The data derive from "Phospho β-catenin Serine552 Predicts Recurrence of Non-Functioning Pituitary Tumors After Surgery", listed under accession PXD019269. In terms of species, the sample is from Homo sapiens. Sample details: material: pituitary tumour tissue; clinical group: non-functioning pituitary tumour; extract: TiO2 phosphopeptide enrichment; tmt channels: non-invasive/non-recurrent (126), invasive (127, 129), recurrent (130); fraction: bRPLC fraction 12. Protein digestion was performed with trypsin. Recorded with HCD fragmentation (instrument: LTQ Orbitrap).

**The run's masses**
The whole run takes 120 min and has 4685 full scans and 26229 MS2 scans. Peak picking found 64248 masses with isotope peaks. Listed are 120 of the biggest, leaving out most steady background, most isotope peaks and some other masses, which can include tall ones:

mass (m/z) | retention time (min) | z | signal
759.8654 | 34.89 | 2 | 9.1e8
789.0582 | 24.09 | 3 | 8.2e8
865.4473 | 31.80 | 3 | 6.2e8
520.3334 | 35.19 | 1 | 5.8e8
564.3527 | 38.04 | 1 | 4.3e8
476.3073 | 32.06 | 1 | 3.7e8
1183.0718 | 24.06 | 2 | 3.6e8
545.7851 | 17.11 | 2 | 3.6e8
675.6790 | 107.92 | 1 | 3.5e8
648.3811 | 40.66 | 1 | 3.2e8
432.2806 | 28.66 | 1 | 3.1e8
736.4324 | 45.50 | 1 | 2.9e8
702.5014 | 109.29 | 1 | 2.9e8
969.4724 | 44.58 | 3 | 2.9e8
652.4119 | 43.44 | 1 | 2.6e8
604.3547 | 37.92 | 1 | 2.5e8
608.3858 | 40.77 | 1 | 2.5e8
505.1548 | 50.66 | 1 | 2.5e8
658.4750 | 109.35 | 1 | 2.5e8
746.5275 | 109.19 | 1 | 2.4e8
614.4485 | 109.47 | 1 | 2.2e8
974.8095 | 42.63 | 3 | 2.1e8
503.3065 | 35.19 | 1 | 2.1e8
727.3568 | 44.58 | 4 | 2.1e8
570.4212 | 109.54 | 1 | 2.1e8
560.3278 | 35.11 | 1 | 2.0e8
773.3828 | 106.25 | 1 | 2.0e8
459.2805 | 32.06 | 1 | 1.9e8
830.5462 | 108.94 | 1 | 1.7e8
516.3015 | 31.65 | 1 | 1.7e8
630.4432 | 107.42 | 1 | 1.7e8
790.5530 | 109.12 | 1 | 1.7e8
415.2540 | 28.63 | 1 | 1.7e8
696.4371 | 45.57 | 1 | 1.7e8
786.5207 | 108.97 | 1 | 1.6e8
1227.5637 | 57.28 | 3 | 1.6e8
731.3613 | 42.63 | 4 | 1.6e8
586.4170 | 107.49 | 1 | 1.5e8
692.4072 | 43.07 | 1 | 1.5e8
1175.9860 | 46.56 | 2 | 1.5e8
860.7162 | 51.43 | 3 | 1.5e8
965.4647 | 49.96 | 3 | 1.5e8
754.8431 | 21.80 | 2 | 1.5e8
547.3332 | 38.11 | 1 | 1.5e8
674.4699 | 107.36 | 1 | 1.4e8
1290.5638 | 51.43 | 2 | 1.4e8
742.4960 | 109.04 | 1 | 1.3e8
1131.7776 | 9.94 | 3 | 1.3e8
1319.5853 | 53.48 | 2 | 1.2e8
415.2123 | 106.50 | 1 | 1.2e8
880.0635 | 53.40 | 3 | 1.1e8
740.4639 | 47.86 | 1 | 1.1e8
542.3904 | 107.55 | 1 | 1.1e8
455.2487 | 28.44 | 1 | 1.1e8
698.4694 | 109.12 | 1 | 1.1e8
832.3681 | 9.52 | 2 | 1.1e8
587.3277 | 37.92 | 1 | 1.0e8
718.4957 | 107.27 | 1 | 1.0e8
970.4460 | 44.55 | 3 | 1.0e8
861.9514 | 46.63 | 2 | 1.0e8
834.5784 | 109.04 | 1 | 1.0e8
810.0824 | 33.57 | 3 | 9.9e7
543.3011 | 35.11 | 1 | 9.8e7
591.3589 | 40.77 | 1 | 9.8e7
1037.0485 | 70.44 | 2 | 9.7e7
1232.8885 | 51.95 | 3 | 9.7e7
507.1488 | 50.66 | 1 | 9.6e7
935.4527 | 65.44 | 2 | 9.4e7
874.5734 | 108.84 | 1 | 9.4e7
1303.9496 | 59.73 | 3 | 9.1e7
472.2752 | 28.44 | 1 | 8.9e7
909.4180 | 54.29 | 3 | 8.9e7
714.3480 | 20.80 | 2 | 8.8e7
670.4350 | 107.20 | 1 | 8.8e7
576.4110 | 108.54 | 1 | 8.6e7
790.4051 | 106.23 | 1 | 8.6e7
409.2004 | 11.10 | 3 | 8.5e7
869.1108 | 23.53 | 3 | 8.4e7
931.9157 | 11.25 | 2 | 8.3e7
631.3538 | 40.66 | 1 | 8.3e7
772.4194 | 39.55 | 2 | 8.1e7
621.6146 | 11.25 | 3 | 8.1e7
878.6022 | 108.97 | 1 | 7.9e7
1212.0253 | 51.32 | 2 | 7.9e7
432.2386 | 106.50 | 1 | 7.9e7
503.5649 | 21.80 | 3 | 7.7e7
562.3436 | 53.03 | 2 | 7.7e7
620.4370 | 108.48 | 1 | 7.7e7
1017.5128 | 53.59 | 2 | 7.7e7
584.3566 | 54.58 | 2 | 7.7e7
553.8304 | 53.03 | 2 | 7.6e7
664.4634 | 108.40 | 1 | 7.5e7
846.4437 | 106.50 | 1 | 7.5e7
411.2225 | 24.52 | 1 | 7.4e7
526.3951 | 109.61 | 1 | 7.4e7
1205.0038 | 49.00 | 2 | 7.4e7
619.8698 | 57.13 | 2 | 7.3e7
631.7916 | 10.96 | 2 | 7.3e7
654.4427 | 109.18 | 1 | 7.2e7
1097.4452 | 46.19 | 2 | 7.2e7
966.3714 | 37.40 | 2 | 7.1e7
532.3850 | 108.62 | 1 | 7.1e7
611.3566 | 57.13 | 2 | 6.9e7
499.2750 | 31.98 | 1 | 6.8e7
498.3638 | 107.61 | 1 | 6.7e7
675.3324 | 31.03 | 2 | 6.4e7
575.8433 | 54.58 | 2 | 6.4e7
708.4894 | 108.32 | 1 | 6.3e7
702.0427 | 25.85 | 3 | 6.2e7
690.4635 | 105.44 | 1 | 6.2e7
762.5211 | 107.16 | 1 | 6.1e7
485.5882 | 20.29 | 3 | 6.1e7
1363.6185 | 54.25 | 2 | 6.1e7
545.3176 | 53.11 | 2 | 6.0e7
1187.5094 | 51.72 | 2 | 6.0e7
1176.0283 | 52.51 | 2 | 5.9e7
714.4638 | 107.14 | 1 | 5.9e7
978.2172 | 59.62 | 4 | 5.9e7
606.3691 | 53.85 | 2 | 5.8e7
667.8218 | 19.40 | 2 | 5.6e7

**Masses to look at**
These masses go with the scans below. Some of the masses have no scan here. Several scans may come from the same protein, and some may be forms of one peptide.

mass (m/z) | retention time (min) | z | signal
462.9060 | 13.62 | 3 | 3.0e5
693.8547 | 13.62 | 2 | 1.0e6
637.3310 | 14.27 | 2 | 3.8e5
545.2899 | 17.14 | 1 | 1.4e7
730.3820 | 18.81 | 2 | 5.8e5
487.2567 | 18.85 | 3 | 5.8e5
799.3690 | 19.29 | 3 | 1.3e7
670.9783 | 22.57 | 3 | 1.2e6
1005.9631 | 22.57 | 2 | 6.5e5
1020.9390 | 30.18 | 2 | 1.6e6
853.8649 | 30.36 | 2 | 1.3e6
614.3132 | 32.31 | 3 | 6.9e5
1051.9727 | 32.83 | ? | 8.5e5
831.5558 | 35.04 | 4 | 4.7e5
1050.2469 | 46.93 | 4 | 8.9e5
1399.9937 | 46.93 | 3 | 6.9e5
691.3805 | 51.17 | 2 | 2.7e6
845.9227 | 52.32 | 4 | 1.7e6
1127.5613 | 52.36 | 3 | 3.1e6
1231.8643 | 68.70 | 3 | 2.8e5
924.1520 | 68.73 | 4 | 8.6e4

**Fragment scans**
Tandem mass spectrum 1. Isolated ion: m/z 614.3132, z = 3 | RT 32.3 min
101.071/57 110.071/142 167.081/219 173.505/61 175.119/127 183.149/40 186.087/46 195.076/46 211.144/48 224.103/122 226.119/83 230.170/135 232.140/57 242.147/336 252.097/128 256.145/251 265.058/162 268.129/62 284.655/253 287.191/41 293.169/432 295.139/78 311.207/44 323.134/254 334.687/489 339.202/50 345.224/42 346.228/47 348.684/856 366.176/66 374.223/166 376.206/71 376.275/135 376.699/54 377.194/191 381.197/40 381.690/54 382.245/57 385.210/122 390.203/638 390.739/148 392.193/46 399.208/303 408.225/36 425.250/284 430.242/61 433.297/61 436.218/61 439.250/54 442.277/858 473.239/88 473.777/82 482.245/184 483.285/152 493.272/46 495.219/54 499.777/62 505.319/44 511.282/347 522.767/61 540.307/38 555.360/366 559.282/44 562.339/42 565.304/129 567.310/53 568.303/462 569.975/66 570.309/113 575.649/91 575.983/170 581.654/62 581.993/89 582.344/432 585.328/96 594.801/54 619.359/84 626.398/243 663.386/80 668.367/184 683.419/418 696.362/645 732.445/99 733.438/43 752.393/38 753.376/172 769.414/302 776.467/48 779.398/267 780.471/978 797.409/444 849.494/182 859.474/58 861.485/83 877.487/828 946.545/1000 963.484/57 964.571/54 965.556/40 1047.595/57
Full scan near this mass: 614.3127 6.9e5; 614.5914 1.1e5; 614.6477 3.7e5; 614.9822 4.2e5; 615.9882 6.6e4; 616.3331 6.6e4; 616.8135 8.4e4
Fragment annotation: 175.119 (y1) | 232.140 (y2) | 345.224 (y3) | 442.277 (y4) | 555.360 (y5) | 626.398 (y6) | 683.419 (y7) | 780.471 (y8) | 390.739 (y8++) | 522.767 (y10++) | 287.191 (b1) | 374.223 (b2) | 511.282 (b3) | 256.145 (b3++) | 568.303 (b4) | 284.655 (b4++) | 696.362 (b5) | 348.684 (b5++) | 797.409 (b6) | 399.208 (b6++) | 425.250 (y4-NH3) | 849.494 (y9-H3PO4) | 946.545 (y10-H3PO4) | 473.777 (y10-H3PO4++) | 1047.595 (y11-H3PO4) | 493.272 (b3-H2O) | 779.398 (b6-H2O) | 390.203 (b6-H2O++) | 963.484 (b8-H3PO4) | 482.245 (b8-H3PO4++) | 559.282 (b10-H3PO4++) | 594.801 (b11-H3PO4++) | 346.228 (a2) | 483.285 (a3) | 540.307 (a4) | 668.367 (a5) | 769.414 (a6) | 581.654 (parent-H3PO4+++) | 183.149 (LP-CO internal) | 186.087 (GQ internal) | 211.144 (LP internal) | 226.119 (PGA internal) | 242.147 (GAL internal) | 265.058 (PS[+79.9663] internal) | 339.202 (PGAL internal) | 101.071 (imm(Q)) | 110.071 (imm(H)) | 230.170 (cleaved tag) | 581.993 (parent-H3PO4+++ isotope)
Proposed peptides:
  [+229.1629]-GSHGQTPS[+79.9663]PGALPLGR - secure
Protein: Synapsin-1 (SYN1, P17600)

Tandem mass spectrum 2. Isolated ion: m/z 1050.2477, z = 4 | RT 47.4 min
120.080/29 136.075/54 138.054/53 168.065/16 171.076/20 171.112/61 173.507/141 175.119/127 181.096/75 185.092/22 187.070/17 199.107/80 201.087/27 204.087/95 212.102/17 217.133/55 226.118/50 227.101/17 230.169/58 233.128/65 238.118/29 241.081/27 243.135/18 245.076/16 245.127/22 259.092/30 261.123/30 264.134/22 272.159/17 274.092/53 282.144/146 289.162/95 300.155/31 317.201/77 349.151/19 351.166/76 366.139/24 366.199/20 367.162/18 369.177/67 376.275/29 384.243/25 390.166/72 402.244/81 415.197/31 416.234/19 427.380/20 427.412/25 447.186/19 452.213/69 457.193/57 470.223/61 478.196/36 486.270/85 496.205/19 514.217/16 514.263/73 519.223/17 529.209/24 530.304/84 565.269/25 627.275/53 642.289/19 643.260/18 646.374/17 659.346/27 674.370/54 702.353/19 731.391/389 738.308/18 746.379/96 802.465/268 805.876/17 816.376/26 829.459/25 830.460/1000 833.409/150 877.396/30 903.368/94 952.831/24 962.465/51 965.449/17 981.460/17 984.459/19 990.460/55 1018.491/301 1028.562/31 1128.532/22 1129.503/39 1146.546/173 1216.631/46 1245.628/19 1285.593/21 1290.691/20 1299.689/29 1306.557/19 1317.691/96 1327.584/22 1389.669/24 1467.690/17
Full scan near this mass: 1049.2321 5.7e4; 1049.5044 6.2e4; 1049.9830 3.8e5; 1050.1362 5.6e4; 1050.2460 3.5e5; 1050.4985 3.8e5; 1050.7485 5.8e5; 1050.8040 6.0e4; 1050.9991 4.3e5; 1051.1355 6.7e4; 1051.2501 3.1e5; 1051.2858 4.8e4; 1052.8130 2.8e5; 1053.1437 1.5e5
Fragment annotation: 175.119 (y1) | 289.162 (y2) | 402.244 (y3) | 530.304 (y4) | 659.346 (y5) | 746.379 (y6) | 833.409 (y7) | 1018.491 (y9) | 1146.546 (y10) | 1245.628 (y11) | 1389.669 (y13) | 317.201 (b1) | 674.370 (b4) | 731.391 (b5) | 830.460 (b6) | 1028.562 (b8) | 1216.631 (b10) | 1317.691 (b11) | 816.376 (y7-NH3) | 1128.532 (y10-H2O) | 565.269 (y10-NH3++) | 1299.689 (b11-H2O) | 646.374 (a4) | 802.465 (a6) | 171.112 (PT-CO internal) | 181.096 (PT-H2O internal) | 187.070 (EG internal) | 199.107 (PT internal) | 217.133 (PF-CO internal) | 227.101 (EP internal) | 233.128 (PY-CO internal) | 241.081 (EE-H2O internal) | 245.127 (PF internal) | 259.092 (EE internal) | 261.123 (PY internal) | 282.144 (PTT-H2O internal) | 300.155 (PTT internal) | 390.166 (PYE internal) | 415.197 (PPYG internal) | 447.186 (PYEG internal) | 457.193 (PTEE internal) | 514.263 (PPYGV internal) | 120.080 (imm(F)) | 136.075 (imm(Y)) | 230.169 (cleaved tag)
Proposed peptides:
  [+229.1629]-SPPYGVPTTSTPYEGPTEEPFSSGGGGSVQGQSSEQLNR - probable
Protein: Mitochondrial outer membrane protein SLC25A46 (SLC25A46, Q96AG3)

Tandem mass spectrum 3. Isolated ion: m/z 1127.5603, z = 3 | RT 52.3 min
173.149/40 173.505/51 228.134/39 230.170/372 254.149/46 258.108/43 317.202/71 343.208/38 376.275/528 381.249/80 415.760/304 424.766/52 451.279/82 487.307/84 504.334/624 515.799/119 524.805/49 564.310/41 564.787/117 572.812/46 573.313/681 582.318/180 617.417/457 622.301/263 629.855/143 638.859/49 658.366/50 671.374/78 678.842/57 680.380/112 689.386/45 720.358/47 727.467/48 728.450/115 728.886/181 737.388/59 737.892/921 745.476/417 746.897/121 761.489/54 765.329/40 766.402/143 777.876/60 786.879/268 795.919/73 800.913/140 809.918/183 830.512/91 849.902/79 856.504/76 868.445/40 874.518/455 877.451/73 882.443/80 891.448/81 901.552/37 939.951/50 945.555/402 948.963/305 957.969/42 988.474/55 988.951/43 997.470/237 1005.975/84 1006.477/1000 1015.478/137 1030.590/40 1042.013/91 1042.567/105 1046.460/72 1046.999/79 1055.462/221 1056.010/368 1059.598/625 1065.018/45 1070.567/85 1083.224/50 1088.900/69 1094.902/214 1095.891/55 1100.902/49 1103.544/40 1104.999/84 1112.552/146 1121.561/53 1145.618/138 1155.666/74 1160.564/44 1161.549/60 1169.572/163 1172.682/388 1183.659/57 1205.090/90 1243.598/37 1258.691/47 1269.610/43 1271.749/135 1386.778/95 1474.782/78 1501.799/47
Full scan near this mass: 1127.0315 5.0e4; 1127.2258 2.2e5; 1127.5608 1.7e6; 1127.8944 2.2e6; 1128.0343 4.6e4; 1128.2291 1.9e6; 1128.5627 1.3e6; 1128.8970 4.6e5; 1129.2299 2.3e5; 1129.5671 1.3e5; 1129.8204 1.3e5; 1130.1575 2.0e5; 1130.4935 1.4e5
Fragment annotation: 376.275 (y1) | 504.334 (y2) | 617.417 (y3) | 745.476 (y4) | 874.518 (y5) | 945.555 (y6) | 1059.598 (y7) | 1172.682 (y8) | 1271.749 (y9) | 1386.778 (y10) | 1501.799 (y11) | 317.202 (b1) | 761.489 (b3) | 381.249 (b3++) | 564.787 (b6++) | 1243.598 (b7) | 622.301 (b7++) | 678.842 (b8++) | 786.879 (b10++) | 1055.462 (b15++) | 1104.999 (b16++) | 1161.549 (b17++) | 487.307 (y2-NH3) | 727.467 (y4-H2O) | 728.450 (y4-NH3) | 856.504 (y5-H2O) | 1042.567 (y7-NH3) | 1155.666 (y8-NH3) | 830.512 (b4-H3PO4) | 415.760 (b4-H3PO4++) | 901.552 (b5-H3PO4) | 451.279 (b5-H3PO4++) | 1030.590 (b6-H3PO4) | 515.799 (b6-H3PO4++) | 1145.618 (b7-H3PO4) | 573.313 (b7-H3PO4++) | 1258.691 (b8-H3PO4) | 629.855 (b8-H3PO4++) | 680.380 (b9-H3PO4++) | 720.358 (b9-H2O++) | 1474.782 (b10-H3PO4) | 737.892 (b10-H3PO4++) | 777.876 (b10-H2O++) | 766.402 (b11-H3PO4++) | 809.918 (b12-H3PO4++) | 849.902 (b12-H2O++) | 891.448 (b13-H3PO4++) | 948.963 (b14-H3PO4++) | 988.951 (b14-H2O++) | 1006.477 (b15-H3PO4++) | 1046.460 (b15-H2O++) | 1056.010 (b16-H3PO4++) | 1112.552 (b17-H3PO4++) | 1169.572 (b18-H3PO4++) | 1205.090 (b19-H3PO4++) | 1269.610 (b20-H3PO4++) | 1094.902 (parent-H3PO4+++) | 1121.561 (parent-H2O+++) | 228.134 (LN internal) | 258.108 (EQ internal) | 230.170 (cleaved tag)
Proposed peptides:
  [+229.1629]-SSK[+229.1629]S[+79.9663]AEDLTDGSYDDVLNAEQLQK[+229.1629] - probable
Protein: Isoform 2 of Armadillo repeat-containing protein 10 (ARMC10, Q8N2F6-2) (or a close relative)

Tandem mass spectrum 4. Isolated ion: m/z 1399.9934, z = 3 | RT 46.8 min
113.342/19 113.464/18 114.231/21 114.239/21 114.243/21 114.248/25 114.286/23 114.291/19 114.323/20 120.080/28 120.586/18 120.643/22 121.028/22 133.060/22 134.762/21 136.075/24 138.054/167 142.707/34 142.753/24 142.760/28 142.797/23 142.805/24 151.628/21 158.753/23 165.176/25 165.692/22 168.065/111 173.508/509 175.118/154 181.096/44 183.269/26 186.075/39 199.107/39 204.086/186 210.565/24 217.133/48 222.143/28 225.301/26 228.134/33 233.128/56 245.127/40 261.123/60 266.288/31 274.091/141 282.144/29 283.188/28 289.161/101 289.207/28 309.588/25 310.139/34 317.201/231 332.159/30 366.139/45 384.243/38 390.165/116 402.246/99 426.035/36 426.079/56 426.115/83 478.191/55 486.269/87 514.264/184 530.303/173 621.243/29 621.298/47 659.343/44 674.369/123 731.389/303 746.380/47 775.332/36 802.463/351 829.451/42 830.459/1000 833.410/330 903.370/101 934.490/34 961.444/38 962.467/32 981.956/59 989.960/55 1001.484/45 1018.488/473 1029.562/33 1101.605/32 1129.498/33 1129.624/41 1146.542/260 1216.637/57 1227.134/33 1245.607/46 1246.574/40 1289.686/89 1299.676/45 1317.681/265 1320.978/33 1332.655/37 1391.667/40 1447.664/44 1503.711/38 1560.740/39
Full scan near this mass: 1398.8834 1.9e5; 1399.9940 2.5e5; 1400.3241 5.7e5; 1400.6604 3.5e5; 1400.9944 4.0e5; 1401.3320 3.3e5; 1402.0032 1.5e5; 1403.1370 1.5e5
The same neutral mass as scan 2, in a different charge state. The peaks in common include scan 2's y3, y4, y5, y6, y7, y9, y10 and y11.
Fragment annotation: 175.118 (y1) | 289.161 (y2) | 402.246 (y3) | 530.303 (y4) | 659.343 (y5) | 746.380 (y6) | 833.410 (y7) | 1018.488 (y9) | 1146.542 (y10) | 1245.607 (y11) | 1332.655 (y12) | 1503.711 (y15) | 1560.740 (y16) | 989.960 (y20++) | 1246.574 (y25++) | 317.201 (b1) | 674.369 (b4) | 731.389 (b5) | 830.459 (b6) | 1216.637 (b10) | 1317.681 (b11) | 1299.676 (b11-H2O) | 289.207 (a1) | 802.463 (a6) | 1289.686 (a11) | 181.096 (PT-H2O internal) | 199.107 (PT internal) | 217.133 (PF-CO internal) | 228.134 (VQ internal) | 233.128 (PY-CO internal) | 245.127 (PF internal) | 261.123 (PY internal) | 332.159 (PFS internal) | 390.165 (PYE internal) | 514.264 (PPYGV internal) | 120.080 (imm(F)) | 136.075 (imm(Y))
Proposed peptides:
  [+229.1629]-SPPYGVPTTSTPYEGPTEEPFSSGGGGSVQGQSSEQLNR - secure
Protein: Mitochondrial outer membrane protein SLC25A46 (SLC25A46, Q96AG3)

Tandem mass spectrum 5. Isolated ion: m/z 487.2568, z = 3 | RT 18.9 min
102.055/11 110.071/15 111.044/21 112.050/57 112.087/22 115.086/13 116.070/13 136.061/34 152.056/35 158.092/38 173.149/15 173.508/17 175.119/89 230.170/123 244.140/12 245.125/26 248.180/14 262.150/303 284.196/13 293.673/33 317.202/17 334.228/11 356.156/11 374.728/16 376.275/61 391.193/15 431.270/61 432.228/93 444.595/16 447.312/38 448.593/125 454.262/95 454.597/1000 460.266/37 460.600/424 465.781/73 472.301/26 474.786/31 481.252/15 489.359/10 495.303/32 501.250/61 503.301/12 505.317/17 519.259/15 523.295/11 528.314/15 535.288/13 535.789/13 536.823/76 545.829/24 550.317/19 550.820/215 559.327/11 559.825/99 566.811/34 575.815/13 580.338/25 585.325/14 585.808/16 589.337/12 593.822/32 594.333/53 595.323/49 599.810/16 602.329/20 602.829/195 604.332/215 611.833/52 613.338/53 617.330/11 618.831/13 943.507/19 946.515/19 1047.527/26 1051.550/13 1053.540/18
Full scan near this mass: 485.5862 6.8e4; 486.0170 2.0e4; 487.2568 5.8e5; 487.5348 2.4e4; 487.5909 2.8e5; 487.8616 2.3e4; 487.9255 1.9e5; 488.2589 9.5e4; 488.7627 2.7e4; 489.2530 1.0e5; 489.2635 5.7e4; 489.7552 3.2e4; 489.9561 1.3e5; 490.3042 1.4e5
Fragment annotation: 175.119 (y1) | 262.150 (y2) | 391.193 (y3) | 374.728 (y4++) | 431.270 (y5++) | 317.202 (b1) | 432.228 (b2) | 535.288 (b5++) | 599.810 (b6++) | 158.092 (y1-NH3) | 244.140 (y2-H2O) | 245.125 (y2-NH3) | 465.781 (y6-H3PO4++) | 523.295 (y7-H3PO4++) | 501.250 (b3-H3PO4) | 1051.550 (b5-H2O) | 550.820 (b6-H3PO4++) | 594.333 (b7-H3PO4++) | 454.597 (parent-H3PO4+++) | 481.252 (parent-H2O+++) | 102.055 (imm(E)) | 112.087 (imm(R-NH3)) | 230.170 (cleaved tag) | 535.789 (b5++ isotope)
Proposed peptides:
  [+229.1629]-SDS[+79.9663]LK[+229.1629]ESR - secure
Protein: Serine/arginine-rich splicing factor 12 (SRSF12, Q8WXF0)

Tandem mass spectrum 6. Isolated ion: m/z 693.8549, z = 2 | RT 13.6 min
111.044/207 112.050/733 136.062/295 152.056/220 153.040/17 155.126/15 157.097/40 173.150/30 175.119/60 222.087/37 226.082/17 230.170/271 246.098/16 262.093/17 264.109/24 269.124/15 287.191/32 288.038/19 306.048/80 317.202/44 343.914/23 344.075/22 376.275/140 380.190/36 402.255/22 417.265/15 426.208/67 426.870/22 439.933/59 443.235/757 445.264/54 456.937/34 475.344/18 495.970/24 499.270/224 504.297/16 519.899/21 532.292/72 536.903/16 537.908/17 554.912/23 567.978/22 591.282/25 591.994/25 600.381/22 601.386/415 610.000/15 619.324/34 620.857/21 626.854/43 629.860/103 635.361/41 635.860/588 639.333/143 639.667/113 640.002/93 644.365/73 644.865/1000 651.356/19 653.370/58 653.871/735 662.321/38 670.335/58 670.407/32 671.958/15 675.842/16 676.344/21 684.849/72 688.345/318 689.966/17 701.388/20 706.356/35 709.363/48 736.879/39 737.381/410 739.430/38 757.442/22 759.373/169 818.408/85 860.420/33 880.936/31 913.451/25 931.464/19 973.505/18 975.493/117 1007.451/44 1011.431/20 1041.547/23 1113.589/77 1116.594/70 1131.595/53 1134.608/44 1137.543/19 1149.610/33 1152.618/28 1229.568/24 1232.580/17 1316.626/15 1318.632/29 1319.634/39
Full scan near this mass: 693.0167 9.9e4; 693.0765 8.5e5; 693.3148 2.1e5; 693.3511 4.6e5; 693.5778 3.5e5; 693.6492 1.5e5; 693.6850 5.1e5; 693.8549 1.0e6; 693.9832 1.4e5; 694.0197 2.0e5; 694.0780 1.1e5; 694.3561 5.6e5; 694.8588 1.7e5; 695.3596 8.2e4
Fragment annotation: 376.275 (y1) | 601.386 (y3) | 317.202 (b1) | 445.264 (b2) | 532.292 (b3) | 619.324 (b4) | 1011.431 (b7) | 670.407 (y4-H3PO4) | 757.442 (y5-H3PO4) | 688.345 (b5-H3PO4) | 913.451 (b7-H3PO4) | 417.265 (a2) | 504.297 (a3) | 644.865 (parent-H3PO4++) | 684.849 (parent-H2O++) | 230.170 (cleaved tag)
Proposed peptides:
  [+229.1629]-SQSSS[+79.9663]PQK[+229.1629] - secure
Protein: Serine/arginine-rich splicing factor 12 (SRSF12, Q8WXF0)

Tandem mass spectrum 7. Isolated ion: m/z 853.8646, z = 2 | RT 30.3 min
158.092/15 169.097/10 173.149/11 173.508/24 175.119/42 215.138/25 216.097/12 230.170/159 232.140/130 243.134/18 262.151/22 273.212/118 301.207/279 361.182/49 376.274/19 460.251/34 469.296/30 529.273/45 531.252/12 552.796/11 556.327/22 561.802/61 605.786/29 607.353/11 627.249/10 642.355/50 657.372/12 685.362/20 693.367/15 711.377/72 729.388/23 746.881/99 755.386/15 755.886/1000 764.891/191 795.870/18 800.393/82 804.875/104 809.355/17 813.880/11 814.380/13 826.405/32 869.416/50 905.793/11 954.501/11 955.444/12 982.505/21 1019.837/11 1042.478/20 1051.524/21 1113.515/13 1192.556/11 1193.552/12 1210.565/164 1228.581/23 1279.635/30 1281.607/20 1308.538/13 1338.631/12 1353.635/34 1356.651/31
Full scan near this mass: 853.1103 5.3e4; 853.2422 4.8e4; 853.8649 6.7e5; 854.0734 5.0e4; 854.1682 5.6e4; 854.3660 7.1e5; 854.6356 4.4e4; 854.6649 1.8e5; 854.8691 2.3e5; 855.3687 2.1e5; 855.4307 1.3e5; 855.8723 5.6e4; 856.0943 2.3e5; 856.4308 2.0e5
Fragment annotation: 175.119 (y1) | 232.140 (y2) | 361.182 (y3) | 460.251 (y4) | 627.249 (y5) | 301.207 (b1) | 469.296 (b3) | 556.327 (b4) | 800.393 (b6) | 158.092 (y1-NH3) | 529.273 (y5-H3PO4) | 642.355 (y6-H3PO4) | 809.355 (y7-H3PO4) | 1308.538 (y12-H3PO4) | 869.416 (b7-H3PO4) | 982.505 (b8-H3PO4) | 273.212 (a1) | 804.875 (parent-H3PO4++) | 230.170 (cleaved tag)
Proposed peptides:
  [+229.1629]-APASEDS[+79.9663]LS[+79.9663]VEGR - secure
Protein: G protein-regulated inducer of neurite outgrowth 2 (GPRIN2, O60269)

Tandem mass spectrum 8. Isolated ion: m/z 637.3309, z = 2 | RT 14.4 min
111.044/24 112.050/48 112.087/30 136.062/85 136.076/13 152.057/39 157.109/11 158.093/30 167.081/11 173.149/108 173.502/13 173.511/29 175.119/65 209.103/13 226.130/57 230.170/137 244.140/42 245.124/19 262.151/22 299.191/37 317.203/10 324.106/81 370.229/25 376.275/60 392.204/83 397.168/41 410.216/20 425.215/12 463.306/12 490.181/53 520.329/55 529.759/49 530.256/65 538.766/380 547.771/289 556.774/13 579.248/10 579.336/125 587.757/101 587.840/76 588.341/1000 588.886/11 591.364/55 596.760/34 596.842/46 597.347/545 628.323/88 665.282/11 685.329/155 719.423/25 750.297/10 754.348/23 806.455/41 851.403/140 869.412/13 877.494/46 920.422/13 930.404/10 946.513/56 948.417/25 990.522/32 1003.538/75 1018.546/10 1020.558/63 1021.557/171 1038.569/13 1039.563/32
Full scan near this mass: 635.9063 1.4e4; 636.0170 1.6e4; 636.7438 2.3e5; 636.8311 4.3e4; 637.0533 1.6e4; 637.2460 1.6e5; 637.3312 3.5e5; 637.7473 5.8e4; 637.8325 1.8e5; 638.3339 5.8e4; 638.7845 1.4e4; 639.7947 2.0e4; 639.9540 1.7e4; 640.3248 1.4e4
Fragment annotation: 376.275 (y1) | 463.306 (y2) | 520.329 (y3) | 591.364 (y4) | 719.423 (y5) | 806.455 (y6) | 877.494 (y7) | 397.168 (b1) | 370.229 (b2-H3PO4) | 665.282 (b4-H2O) | 588.341 (parent-H3PO4++) | 628.323 (parent-H2O++) | 230.170 (cleaved tag)
Proposed peptides:
  [+229.1629]-S[+79.9663]ASQAGSK[+229.1629] - secure
Protein: Centromere protein V (CENPV, Q7Z7K6)

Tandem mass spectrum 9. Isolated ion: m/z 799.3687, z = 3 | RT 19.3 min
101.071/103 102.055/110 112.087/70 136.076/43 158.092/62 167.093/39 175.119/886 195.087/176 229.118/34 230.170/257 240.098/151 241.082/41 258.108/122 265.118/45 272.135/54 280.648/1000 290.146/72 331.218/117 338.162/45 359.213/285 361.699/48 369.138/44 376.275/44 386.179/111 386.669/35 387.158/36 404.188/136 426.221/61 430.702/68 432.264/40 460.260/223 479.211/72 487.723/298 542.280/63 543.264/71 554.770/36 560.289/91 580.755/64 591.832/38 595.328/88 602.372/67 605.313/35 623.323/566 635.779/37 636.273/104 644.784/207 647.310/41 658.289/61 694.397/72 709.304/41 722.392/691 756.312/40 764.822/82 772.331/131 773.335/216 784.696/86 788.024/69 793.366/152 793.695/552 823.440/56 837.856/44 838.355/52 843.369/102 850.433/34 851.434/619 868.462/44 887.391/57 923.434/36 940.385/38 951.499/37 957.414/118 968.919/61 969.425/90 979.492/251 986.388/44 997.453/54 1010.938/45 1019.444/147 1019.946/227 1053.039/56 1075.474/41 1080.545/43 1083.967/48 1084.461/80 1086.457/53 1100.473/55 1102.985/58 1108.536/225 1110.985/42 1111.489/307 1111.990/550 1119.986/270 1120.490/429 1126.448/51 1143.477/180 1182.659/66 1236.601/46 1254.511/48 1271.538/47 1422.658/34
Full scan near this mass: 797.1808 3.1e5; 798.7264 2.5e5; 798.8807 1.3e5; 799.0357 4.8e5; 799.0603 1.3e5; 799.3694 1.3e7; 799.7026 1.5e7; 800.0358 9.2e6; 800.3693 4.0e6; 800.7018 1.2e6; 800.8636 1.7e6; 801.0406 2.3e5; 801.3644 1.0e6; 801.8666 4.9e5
Fragment annotation: 175.119 (y1) | 290.146 (y2) | 404.188 (y3) | 560.289 (y4) | 280.648 (y4++) | 338.162 (y5++) | 430.702 (y7++) | 487.723 (y8++) | 580.755 (y10++) | 644.784 (y11++) | 709.304 (y12++) | 773.335 (y13++) | 837.856 (y14++) | 887.391 (y15++) | 968.919 (y16++) | 1019.444 (y17++) | 359.213 (b1) | 460.260 (b2) | 623.323 (b3) | 722.392 (b4) | 851.434 (b5) | 979.492 (b6) | 1108.536 (b7) | 1236.601 (b8) | 1422.658 (b10) | 1111.489 (b17++) | 158.092 (y1-NH3) | 272.135 (y2-H2O) | 386.179 (y3-H2O) | 387.158 (y3-NH3) | 542.280 (y4-H2O) | 543.264 (y4-NH3) | 658.289 (y5-NH3) | 772.331 (y6-NH3) | 386.669 (y6-NH3++) | 843.369 (y7-NH3) | 957.414 (y8-NH3) | 479.211 (y8-NH3++) | 1086.457 (y9-NH3) | 1143.477 (y10-NH3) | 1271.538 (y11-NH3) | 635.779 (y11-H2O++) | 636.273 (y11-NH3++) | 764.822 (y13-NH3++) | 1010.938 (y17-NH3++) | 605.313 (b3-H2O) | 1102.985 (b17-NH3++) | 331.218 (a1) | 432.264 (a2) | 595.328 (a3) | 694.397 (a4) | 823.440 (a5) | 951.499 (a6) | 1080.545 (a7) | 793.366 (parent-H2O+++) | 793.695 (parent-NH3+++) | 229.118 (VE internal) | 240.098 (EQ-H2O internal) | 258.108 (EQ internal) | 265.118 (TY internal) | 101.071 (imm(Q)) | 102.055 (imm(E)) | 112.087 (imm(R-NH3)) | 136.076 (imm(Y)) | 230.170 (cleaved tag) | 838.355 (y14++ isotope) | 969.425 (y16++ isotope) | 1019.946 (y17++ isotope) | 1111.990 (b17++ isotope)
Proposed peptides:
  [+229.1629]-ETYVEQEQGENANDRNDR - secure
Protein: Exosome complex exonuclease RRP44 (DIS3, Q9Y2L1)

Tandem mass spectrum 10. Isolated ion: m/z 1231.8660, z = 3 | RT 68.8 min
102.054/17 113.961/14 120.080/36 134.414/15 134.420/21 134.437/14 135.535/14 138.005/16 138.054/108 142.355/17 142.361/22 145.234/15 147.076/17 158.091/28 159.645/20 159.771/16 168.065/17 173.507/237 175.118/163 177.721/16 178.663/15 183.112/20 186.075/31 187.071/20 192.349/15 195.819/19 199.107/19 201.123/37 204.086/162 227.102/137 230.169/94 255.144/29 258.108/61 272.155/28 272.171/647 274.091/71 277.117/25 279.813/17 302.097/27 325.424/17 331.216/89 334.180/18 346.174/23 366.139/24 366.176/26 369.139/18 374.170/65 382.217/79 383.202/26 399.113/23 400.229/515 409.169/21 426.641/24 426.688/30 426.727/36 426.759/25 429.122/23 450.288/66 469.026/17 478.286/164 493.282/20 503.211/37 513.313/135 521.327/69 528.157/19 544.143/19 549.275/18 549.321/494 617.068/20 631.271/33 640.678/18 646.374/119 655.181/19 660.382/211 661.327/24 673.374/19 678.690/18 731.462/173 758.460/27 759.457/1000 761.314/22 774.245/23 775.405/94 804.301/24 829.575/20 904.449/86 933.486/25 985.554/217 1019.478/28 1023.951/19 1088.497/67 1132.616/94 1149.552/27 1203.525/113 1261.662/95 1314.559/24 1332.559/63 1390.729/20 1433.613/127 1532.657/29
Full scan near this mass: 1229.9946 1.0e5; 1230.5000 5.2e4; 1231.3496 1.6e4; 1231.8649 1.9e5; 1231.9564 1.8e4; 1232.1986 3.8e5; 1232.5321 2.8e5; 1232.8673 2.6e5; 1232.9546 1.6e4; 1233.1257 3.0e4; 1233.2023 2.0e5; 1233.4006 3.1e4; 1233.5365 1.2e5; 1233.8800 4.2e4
Fragment annotation: 175.118 (y1) | 272.171 (y2) | 400.229 (y3) | 513.313 (y4) | 660.382 (y5) | 775.405 (y6) | 904.449 (y7) | 1019.478 (y8) | 331.216 (b1) | 478.286 (b2) | 549.321 (b3) | 646.374 (b4) | 759.457 (b5) | 985.554 (b7) | 1132.616 (b8) | 1261.662 (b9) | 158.091 (y1-NH3) | 255.144 (y2-NH3) | 382.217 (y3-H2O) | 383.202 (y3-NH3) | 1088.497 (y9-H3PO4) | 1203.525 (y10-H3PO4) | 1332.559 (y11-H3PO4) | 1433.613 (y12-H3PO4) | 450.288 (a2) | 521.327 (a3) | 731.462 (a5) | 183.112 (VT-H2O internal) | 187.071 (GE internal) | 199.107 (PE-CO internal) | 201.123 (VT internal) | 227.102 (PE internal) | 258.108 (EQ internal) | 277.117 (EF internal) | 302.097 (DGE internal) | 374.170 (PEF internal) | 503.211 (PEFE internal) | 631.271 (PEFEQ internal) | 102.054 (imm(E)) | 120.080 (imm(F)) | 230.169 (cleaved tag)
Proposed peptides:
  [+229.1629]-TFAPLPEFEQEEDDGEVTEDS[+79.9663]DEDFIQPR - secure
Protein: E3 ubiquitin-protein ligase TRIM33 (TRIM33, Q9UPN9)

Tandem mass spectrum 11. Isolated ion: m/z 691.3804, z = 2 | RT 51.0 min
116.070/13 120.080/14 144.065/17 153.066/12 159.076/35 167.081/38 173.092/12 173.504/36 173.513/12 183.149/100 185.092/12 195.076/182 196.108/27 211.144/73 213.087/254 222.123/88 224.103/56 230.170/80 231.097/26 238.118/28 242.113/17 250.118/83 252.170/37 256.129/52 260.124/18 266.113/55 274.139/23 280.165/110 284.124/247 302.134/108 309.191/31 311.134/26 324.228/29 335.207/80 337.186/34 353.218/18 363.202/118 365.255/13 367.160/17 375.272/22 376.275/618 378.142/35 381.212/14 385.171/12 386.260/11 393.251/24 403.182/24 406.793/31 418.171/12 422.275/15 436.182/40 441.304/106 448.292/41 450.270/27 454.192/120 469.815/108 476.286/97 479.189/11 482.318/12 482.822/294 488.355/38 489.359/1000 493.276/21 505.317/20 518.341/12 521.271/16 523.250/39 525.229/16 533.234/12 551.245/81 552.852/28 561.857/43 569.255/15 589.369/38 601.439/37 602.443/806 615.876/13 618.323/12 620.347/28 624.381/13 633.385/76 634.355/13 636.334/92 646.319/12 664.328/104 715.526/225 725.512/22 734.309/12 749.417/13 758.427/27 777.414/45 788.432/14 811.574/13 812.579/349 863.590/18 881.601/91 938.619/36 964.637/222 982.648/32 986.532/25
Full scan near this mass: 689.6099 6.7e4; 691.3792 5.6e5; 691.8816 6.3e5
Fragment annotation: 376.275 (y1) | 489.359 (y2) | 602.443 (y3) | 715.526 (y4) | 812.579 (y5) | 406.793 (y5++) | 144.065 (b1) | 231.097 (b2) | 302.134 (b3) | 403.182 (b4) | 881.601 (y6-H3PO4) | 441.304 (y6-H3PO4++) | 982.648 (y7-H3PO4) | 213.087 (b2-H2O) | 284.124 (b3-H2O) | 385.171 (b4-H2O) | 569.255 (b6-H3PO4) | 116.070 (a1) | 274.139 (a3) | 159.076 (SA internal) | 173.092 (AT internal) | 183.149 (PI-CO internal) | 211.144 (PI internal) | 242.113 (SAT-H2O internal) | 260.124 (SAT internal) | 324.228 (PII internal) | 378.142 (S[+79.9663]PI internal) | 479.189 (TS[+79.9663]PI internal) | 230.170 (cleaved tag)
Proposed peptides:
  [+42.0106]-TSATS[+79.9663]PIILK[+229.1629] - secure
Protein: Catenin alpha-2 (CTNNA2, P26232)

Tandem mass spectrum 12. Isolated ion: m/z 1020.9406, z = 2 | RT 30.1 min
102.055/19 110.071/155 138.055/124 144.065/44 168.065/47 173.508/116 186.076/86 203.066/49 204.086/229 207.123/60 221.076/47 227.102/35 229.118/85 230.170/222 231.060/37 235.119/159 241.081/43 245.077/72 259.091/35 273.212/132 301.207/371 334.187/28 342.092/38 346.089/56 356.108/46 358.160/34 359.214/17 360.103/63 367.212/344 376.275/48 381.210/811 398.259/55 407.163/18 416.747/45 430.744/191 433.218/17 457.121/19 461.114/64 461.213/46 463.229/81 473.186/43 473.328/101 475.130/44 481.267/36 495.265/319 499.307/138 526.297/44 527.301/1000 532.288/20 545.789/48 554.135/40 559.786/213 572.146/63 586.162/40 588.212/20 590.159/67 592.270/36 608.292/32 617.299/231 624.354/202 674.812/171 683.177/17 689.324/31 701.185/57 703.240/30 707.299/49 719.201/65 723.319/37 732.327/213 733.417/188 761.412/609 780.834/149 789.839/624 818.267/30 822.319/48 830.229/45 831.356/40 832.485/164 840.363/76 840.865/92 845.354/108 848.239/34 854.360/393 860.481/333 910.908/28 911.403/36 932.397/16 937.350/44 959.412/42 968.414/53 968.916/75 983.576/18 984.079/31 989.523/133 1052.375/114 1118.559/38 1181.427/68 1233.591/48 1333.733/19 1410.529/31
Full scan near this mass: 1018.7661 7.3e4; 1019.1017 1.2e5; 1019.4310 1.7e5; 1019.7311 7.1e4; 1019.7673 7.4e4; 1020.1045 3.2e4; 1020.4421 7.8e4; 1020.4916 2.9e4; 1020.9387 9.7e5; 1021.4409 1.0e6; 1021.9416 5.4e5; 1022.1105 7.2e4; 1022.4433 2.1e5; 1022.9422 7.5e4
Fragment annotation: 221.076 (y2) | 301.207 (b1) | 398.259 (b2) | 527.301 (b3) | 624.354 (b4) | 761.412 (b5) | 860.481 (b6) | 989.523 (b7) | 1118.559 (b8) | 559.786 (b8++) | 1233.591 (b9) | 617.299 (b9++) | 674.812 (b10++) | 732.327 (b11++) | 789.839 (b12++) | 854.360 (b13++) | 910.908 (b14++) | 968.414 (b15++) | 203.066 (y2-H2O) | 608.292 (b9-H2O++) | 723.319 (b11-H2O++) | 780.834 (b12-H2O++) | 845.354 (b13-H2O++) | 959.412 (b15-H2O++) | 273.212 (a1) | 499.307 (a3) | 733.417 (a5) | 832.485 (a6) | 207.123 (PH-CO internal) | 227.102 (PE internal) | 229.118 (VE internal) | 231.060 (DD internal) | 235.119 (PH internal) | 241.081 (EE-H2O internal) | 245.077 (ED internal) | 259.091 (EE internal) | 334.187 (PHV internal) | 342.092 (EDD-H2O internal) | 346.089 (DDD internal) | 358.160 (VEE internal) | 360.103 (EDD internal) | 461.114 (DDDD internal) | 461.213 (PEPH internal) | 463.229 (EPHV internal) | 473.186 (VEED internal) | 475.130 (EDDD internal) | 592.270 (PHVEE internal) | 689.324 (PEPHVE internal) | 707.299 (PHVEED internal) | 102.055 (imm(E)) | 110.071 (imm(H)) | 230.170 (cleaved tag) | 911.403 (b14++ isotope) | 968.916 (b15++ isotope)
Proposed peptides:
  [+229.1629]-APEPHVEEDDDDELDS - secure
Protein: Rho GDP-dissociation inhibitor 2 (ARHGDIB, P52566)

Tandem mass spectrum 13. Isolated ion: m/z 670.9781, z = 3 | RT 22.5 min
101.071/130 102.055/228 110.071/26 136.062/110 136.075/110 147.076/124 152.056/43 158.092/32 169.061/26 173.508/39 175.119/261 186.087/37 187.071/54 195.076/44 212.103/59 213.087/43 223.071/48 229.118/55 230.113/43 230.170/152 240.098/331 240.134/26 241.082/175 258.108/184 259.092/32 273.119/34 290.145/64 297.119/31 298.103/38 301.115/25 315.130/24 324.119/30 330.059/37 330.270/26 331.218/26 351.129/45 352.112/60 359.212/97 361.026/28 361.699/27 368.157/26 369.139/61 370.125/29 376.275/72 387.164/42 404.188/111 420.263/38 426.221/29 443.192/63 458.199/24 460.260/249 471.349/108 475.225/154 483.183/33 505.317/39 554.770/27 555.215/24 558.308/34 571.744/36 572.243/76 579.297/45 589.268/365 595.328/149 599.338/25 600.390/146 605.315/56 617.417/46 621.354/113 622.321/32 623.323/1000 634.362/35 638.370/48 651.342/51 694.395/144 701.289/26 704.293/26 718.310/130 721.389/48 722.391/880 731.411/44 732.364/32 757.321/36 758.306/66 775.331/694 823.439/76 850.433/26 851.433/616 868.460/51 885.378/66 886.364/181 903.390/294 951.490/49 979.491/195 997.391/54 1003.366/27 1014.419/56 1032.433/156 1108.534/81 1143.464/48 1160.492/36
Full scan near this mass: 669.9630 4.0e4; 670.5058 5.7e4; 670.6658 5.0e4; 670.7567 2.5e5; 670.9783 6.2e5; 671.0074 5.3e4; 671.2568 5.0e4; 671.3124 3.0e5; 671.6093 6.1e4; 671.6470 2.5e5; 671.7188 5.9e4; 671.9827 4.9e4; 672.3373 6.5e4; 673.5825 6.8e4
Compared with scan 9, the neutral mass is about 385.17 Da lighter. Recurring here: scan 9's b3, b4, b5, b6, b7, y1, y2 and y3.
Fragment annotation: 175.119 (y1) | 290.145 (y2) | 404.188 (y3) | 475.225 (y4) | 589.268 (y5) | 718.310 (y6) | 775.331 (y7) | 903.390 (y8) | 1032.433 (y9) | 1160.492 (y10) | 359.212 (b1) | 460.260 (b2) | 623.323 (b3) | 722.391 (b4) | 851.433 (b5) | 979.491 (b6) | 1108.534 (b7) | 158.092 (y1-NH3) | 273.119 (y2-NH3) | 387.164 (y3-NH3) | 458.199 (y4-NH3) | 572.243 (y5-NH3) | 701.289 (y6-NH3) | 757.321 (y7-H2O) | 758.306 (y7-NH3) | 885.378 (y8-H2O) | 886.364 (y8-NH3) | 443.192 (y8-H2O++) | 1014.419 (y9-H2O) | 1143.464 (y10-NH3) | 571.744 (y10-H2O++) | 605.315 (b3-H2O) | 331.218 (a1) | 595.328 (a3) | 694.395 (a4) | 823.439 (a5) | 169.061 (GE-H2O internal) | 186.087 (QG internal) | 187.071 (GE internal) | 229.118 (VE internal) | 230.113 (EQ-CO internal) | 240.098 (EQ-H2O internal) | 258.108 (EQ internal) | 297.119 (EQG-H2O internal) | 301.115 (GEN internal) | 315.130 (EQG internal) | 101.071 (imm(Q)) | 102.055 (imm(E)) | 136.075 (imm(Y)) | 230.170 (cleaved tag)
Proposed peptides:
  [+229.1629]-ETYVEQEQGENANDR - secure
Protein: Exosome complex exonuclease RRP44 (DIS3, Q9Y2L1)

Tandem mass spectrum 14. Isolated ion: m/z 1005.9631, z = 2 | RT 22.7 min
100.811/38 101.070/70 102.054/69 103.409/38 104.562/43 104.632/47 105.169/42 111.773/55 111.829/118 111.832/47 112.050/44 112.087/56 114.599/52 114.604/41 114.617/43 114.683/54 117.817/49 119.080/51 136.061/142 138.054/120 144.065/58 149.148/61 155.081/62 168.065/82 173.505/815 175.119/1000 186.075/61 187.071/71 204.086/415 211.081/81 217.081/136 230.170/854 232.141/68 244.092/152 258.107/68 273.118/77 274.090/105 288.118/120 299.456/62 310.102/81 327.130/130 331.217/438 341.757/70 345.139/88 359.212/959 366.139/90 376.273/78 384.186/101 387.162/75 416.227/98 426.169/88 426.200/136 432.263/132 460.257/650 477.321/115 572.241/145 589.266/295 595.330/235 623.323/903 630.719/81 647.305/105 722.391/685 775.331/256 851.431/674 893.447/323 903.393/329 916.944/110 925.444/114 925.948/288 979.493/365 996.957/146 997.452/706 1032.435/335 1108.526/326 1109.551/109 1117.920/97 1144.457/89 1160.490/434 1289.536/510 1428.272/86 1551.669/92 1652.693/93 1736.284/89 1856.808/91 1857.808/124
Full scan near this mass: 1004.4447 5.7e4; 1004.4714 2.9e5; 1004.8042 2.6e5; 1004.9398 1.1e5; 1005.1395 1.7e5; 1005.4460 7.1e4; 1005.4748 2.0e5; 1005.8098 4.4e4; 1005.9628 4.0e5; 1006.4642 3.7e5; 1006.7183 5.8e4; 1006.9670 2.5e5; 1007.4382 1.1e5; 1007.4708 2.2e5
The same neutral mass as scan 13, at another charge and at about the same time. Recurring here: that scan's b6, b7, y1, y5, y7, y8, y9 and y10.
Fragment annotation: 175.119 (y1) | 589.266 (y5) | 775.331 (y7) | 903.393 (y8) | 1032.435 (y9) | 1160.490 (y10) | 1289.536 (y11) | 1551.669 (y13) | 1652.693 (y14) | 359.212 (b1) | 460.257 (b2) | 623.323 (b3) | 722.391 (b4) | 851.431 (b5) | 979.493 (b6) | 1108.526 (b7) | 273.118 (y2-NH3) | 387.162 (y3-NH3) | 572.241 (y5-NH3) | 331.217 (a1) | 432.263 (a2) | 595.330 (a3) | 996.957 (parent-H2O++) | 997.452 (parent-NH3++) | 187.071 (GE internal) | 244.092 (EN internal) | 258.107 (EQ internal) | 101.070 (imm(Q)) | 102.054 (imm(E)) | 112.087 (imm(R-NH3)) | 230.170 (cleaved tag)
Proposed peptides:
  [+229.1629]-ETYVEQEQGENANDR - secure
Protein: Exosome complex exonuclease RRP44 (DIS3, Q9Y2L1)

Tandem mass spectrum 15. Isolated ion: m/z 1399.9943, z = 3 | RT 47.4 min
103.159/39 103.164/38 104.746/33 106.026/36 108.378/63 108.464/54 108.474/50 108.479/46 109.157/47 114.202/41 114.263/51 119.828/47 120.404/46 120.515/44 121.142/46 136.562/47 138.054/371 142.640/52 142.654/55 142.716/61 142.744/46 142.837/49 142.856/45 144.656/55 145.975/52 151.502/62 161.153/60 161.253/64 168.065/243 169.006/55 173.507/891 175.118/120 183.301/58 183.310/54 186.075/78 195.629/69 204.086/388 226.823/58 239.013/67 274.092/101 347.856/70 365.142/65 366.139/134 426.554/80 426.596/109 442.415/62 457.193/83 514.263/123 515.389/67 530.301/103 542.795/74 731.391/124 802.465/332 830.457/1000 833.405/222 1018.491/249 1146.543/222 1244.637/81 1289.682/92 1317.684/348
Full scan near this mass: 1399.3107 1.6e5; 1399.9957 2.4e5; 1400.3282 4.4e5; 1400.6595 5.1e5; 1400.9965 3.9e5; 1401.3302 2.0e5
Same neutral mass as scan 2, at another charge and at about the same time. The peaks in common include scan 2's b5, b6, b11, y1, y4, y7, y9 and y10.
Fragment annotation: 175.118 (y1) | 530.301 (y4) | 833.405 (y7) | 1018.491 (y9) | 1146.543 (y10) | 731.391 (b5) | 830.457 (b6) | 1317.684 (b11) | 802.465 (a6) | 1289.682 (a11) | 457.193 (PTEE internal) | 514.263 (PPYGV internal)
Proposed peptides:
  [+229.1629]-SPPYGVPTTSTPYEGPTEEPFSSGGGGSVQGQSSEQLNR - uncertain
Protein: Mitochondrial outer membrane protein SLC25A46 (SLC25A46, Q96AG3), if the peptide is right

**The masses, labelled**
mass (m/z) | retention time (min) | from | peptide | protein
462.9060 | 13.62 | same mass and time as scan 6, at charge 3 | [+229.1629]-SQSSS[+79.9663]PQK[+229.1629] | SRSF12
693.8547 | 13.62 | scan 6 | [+229.1629]-SQSSS[+79.9663]PQK[+229.1629] | SRSF12
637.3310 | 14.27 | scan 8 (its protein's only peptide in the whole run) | [+229.1629]-S[+79.9663]ASQAGSK[+229.1629] | CENPV (rests on one peptide)
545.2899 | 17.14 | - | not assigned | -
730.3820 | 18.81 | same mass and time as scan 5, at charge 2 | [+229.1629]-SDS[+79.9663]LK[+229.1629]ESR | SRSF12
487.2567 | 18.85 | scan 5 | [+229.1629]-SDS[+79.9663]LK[+229.1629]ESR | SRSF12
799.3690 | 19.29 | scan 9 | [+229.1629]-ETYVEQEQGENANDRNDR | DIS3
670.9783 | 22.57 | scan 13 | [+229.1629]-ETYVEQEQGENANDR | DIS3
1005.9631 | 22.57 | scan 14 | [+229.1629]-ETYVEQEQGENANDR | DIS3
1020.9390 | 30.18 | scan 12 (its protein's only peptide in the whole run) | [+229.1629]-APEPHVEEDDDDELDS | ARHGDIB (rests on one peptide)
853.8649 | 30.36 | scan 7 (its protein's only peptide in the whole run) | [+229.1629]-APASEDS[+79.9663]LS[+79.9663]VEGR | GPRIN2 (rests on one peptide)
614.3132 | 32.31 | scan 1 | [+229.1629]-GSHGQTPS[+79.9663]PGALPLGR | SYN1
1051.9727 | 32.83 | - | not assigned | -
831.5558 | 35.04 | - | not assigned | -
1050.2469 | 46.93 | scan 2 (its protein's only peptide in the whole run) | [+229.1629]-SPPYGVPTTSTPYEGPTEEPFSSGGGGSVQGQSSEQLNR | SLC25A46 (rests on one peptide)
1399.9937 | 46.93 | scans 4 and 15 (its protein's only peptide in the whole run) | [+229.1629]-SPPYGVPTTSTPYEGPTEEPFSSGGGGSVQGQSSEQLNR | SLC25A46 (rests on one peptide)
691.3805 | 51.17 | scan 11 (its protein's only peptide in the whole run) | [+42.0106]-TSATS[+79.9663]PIILK[+229.1629] | CTNNA2 (rests on one peptide)
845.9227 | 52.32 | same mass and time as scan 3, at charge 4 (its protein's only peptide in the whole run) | [+229.1629]-SSK[+229.1629]S[+79.9663]AEDLTDGSYDDVLNAEQLQK[+229.1629] | ARMC10 (or a close relative) (rests on one peptide)
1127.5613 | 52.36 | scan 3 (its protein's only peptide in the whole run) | [+229.1629]-SSK[+229.1629]S[+79.9663]AEDLTDGSYDDVLNAEQLQK[+229.1629] | ARMC10 (or a close relative) (rests on one peptide)
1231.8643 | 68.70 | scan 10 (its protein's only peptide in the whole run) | [+229.1629]-TFAPLPEFEQEEDDGEVTEDS[+79.9663]DEDFIQPR | TRIM33 (rests on one peptide)
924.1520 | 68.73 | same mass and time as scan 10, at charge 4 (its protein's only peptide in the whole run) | [+229.1629]-TFAPLPEFEQEEDDGEVTEDS[+79.9663]DEDFIQPR | TRIM33 (rests on one peptide)

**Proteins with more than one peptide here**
- Scans 5 and 6: 2 peptides of Serine/arginine-rich splicing factor 12 (SRSF12, Q8WXF0). These scans cover residues 134-141 and 195-202 of its 261 residues.
- Scans 9, 13 and 14: 2 peptides of Exosome complex exonuclease RRP44 (DIS3, Q9Y2L1). These scans cover residues 130-147 of its 958 residues.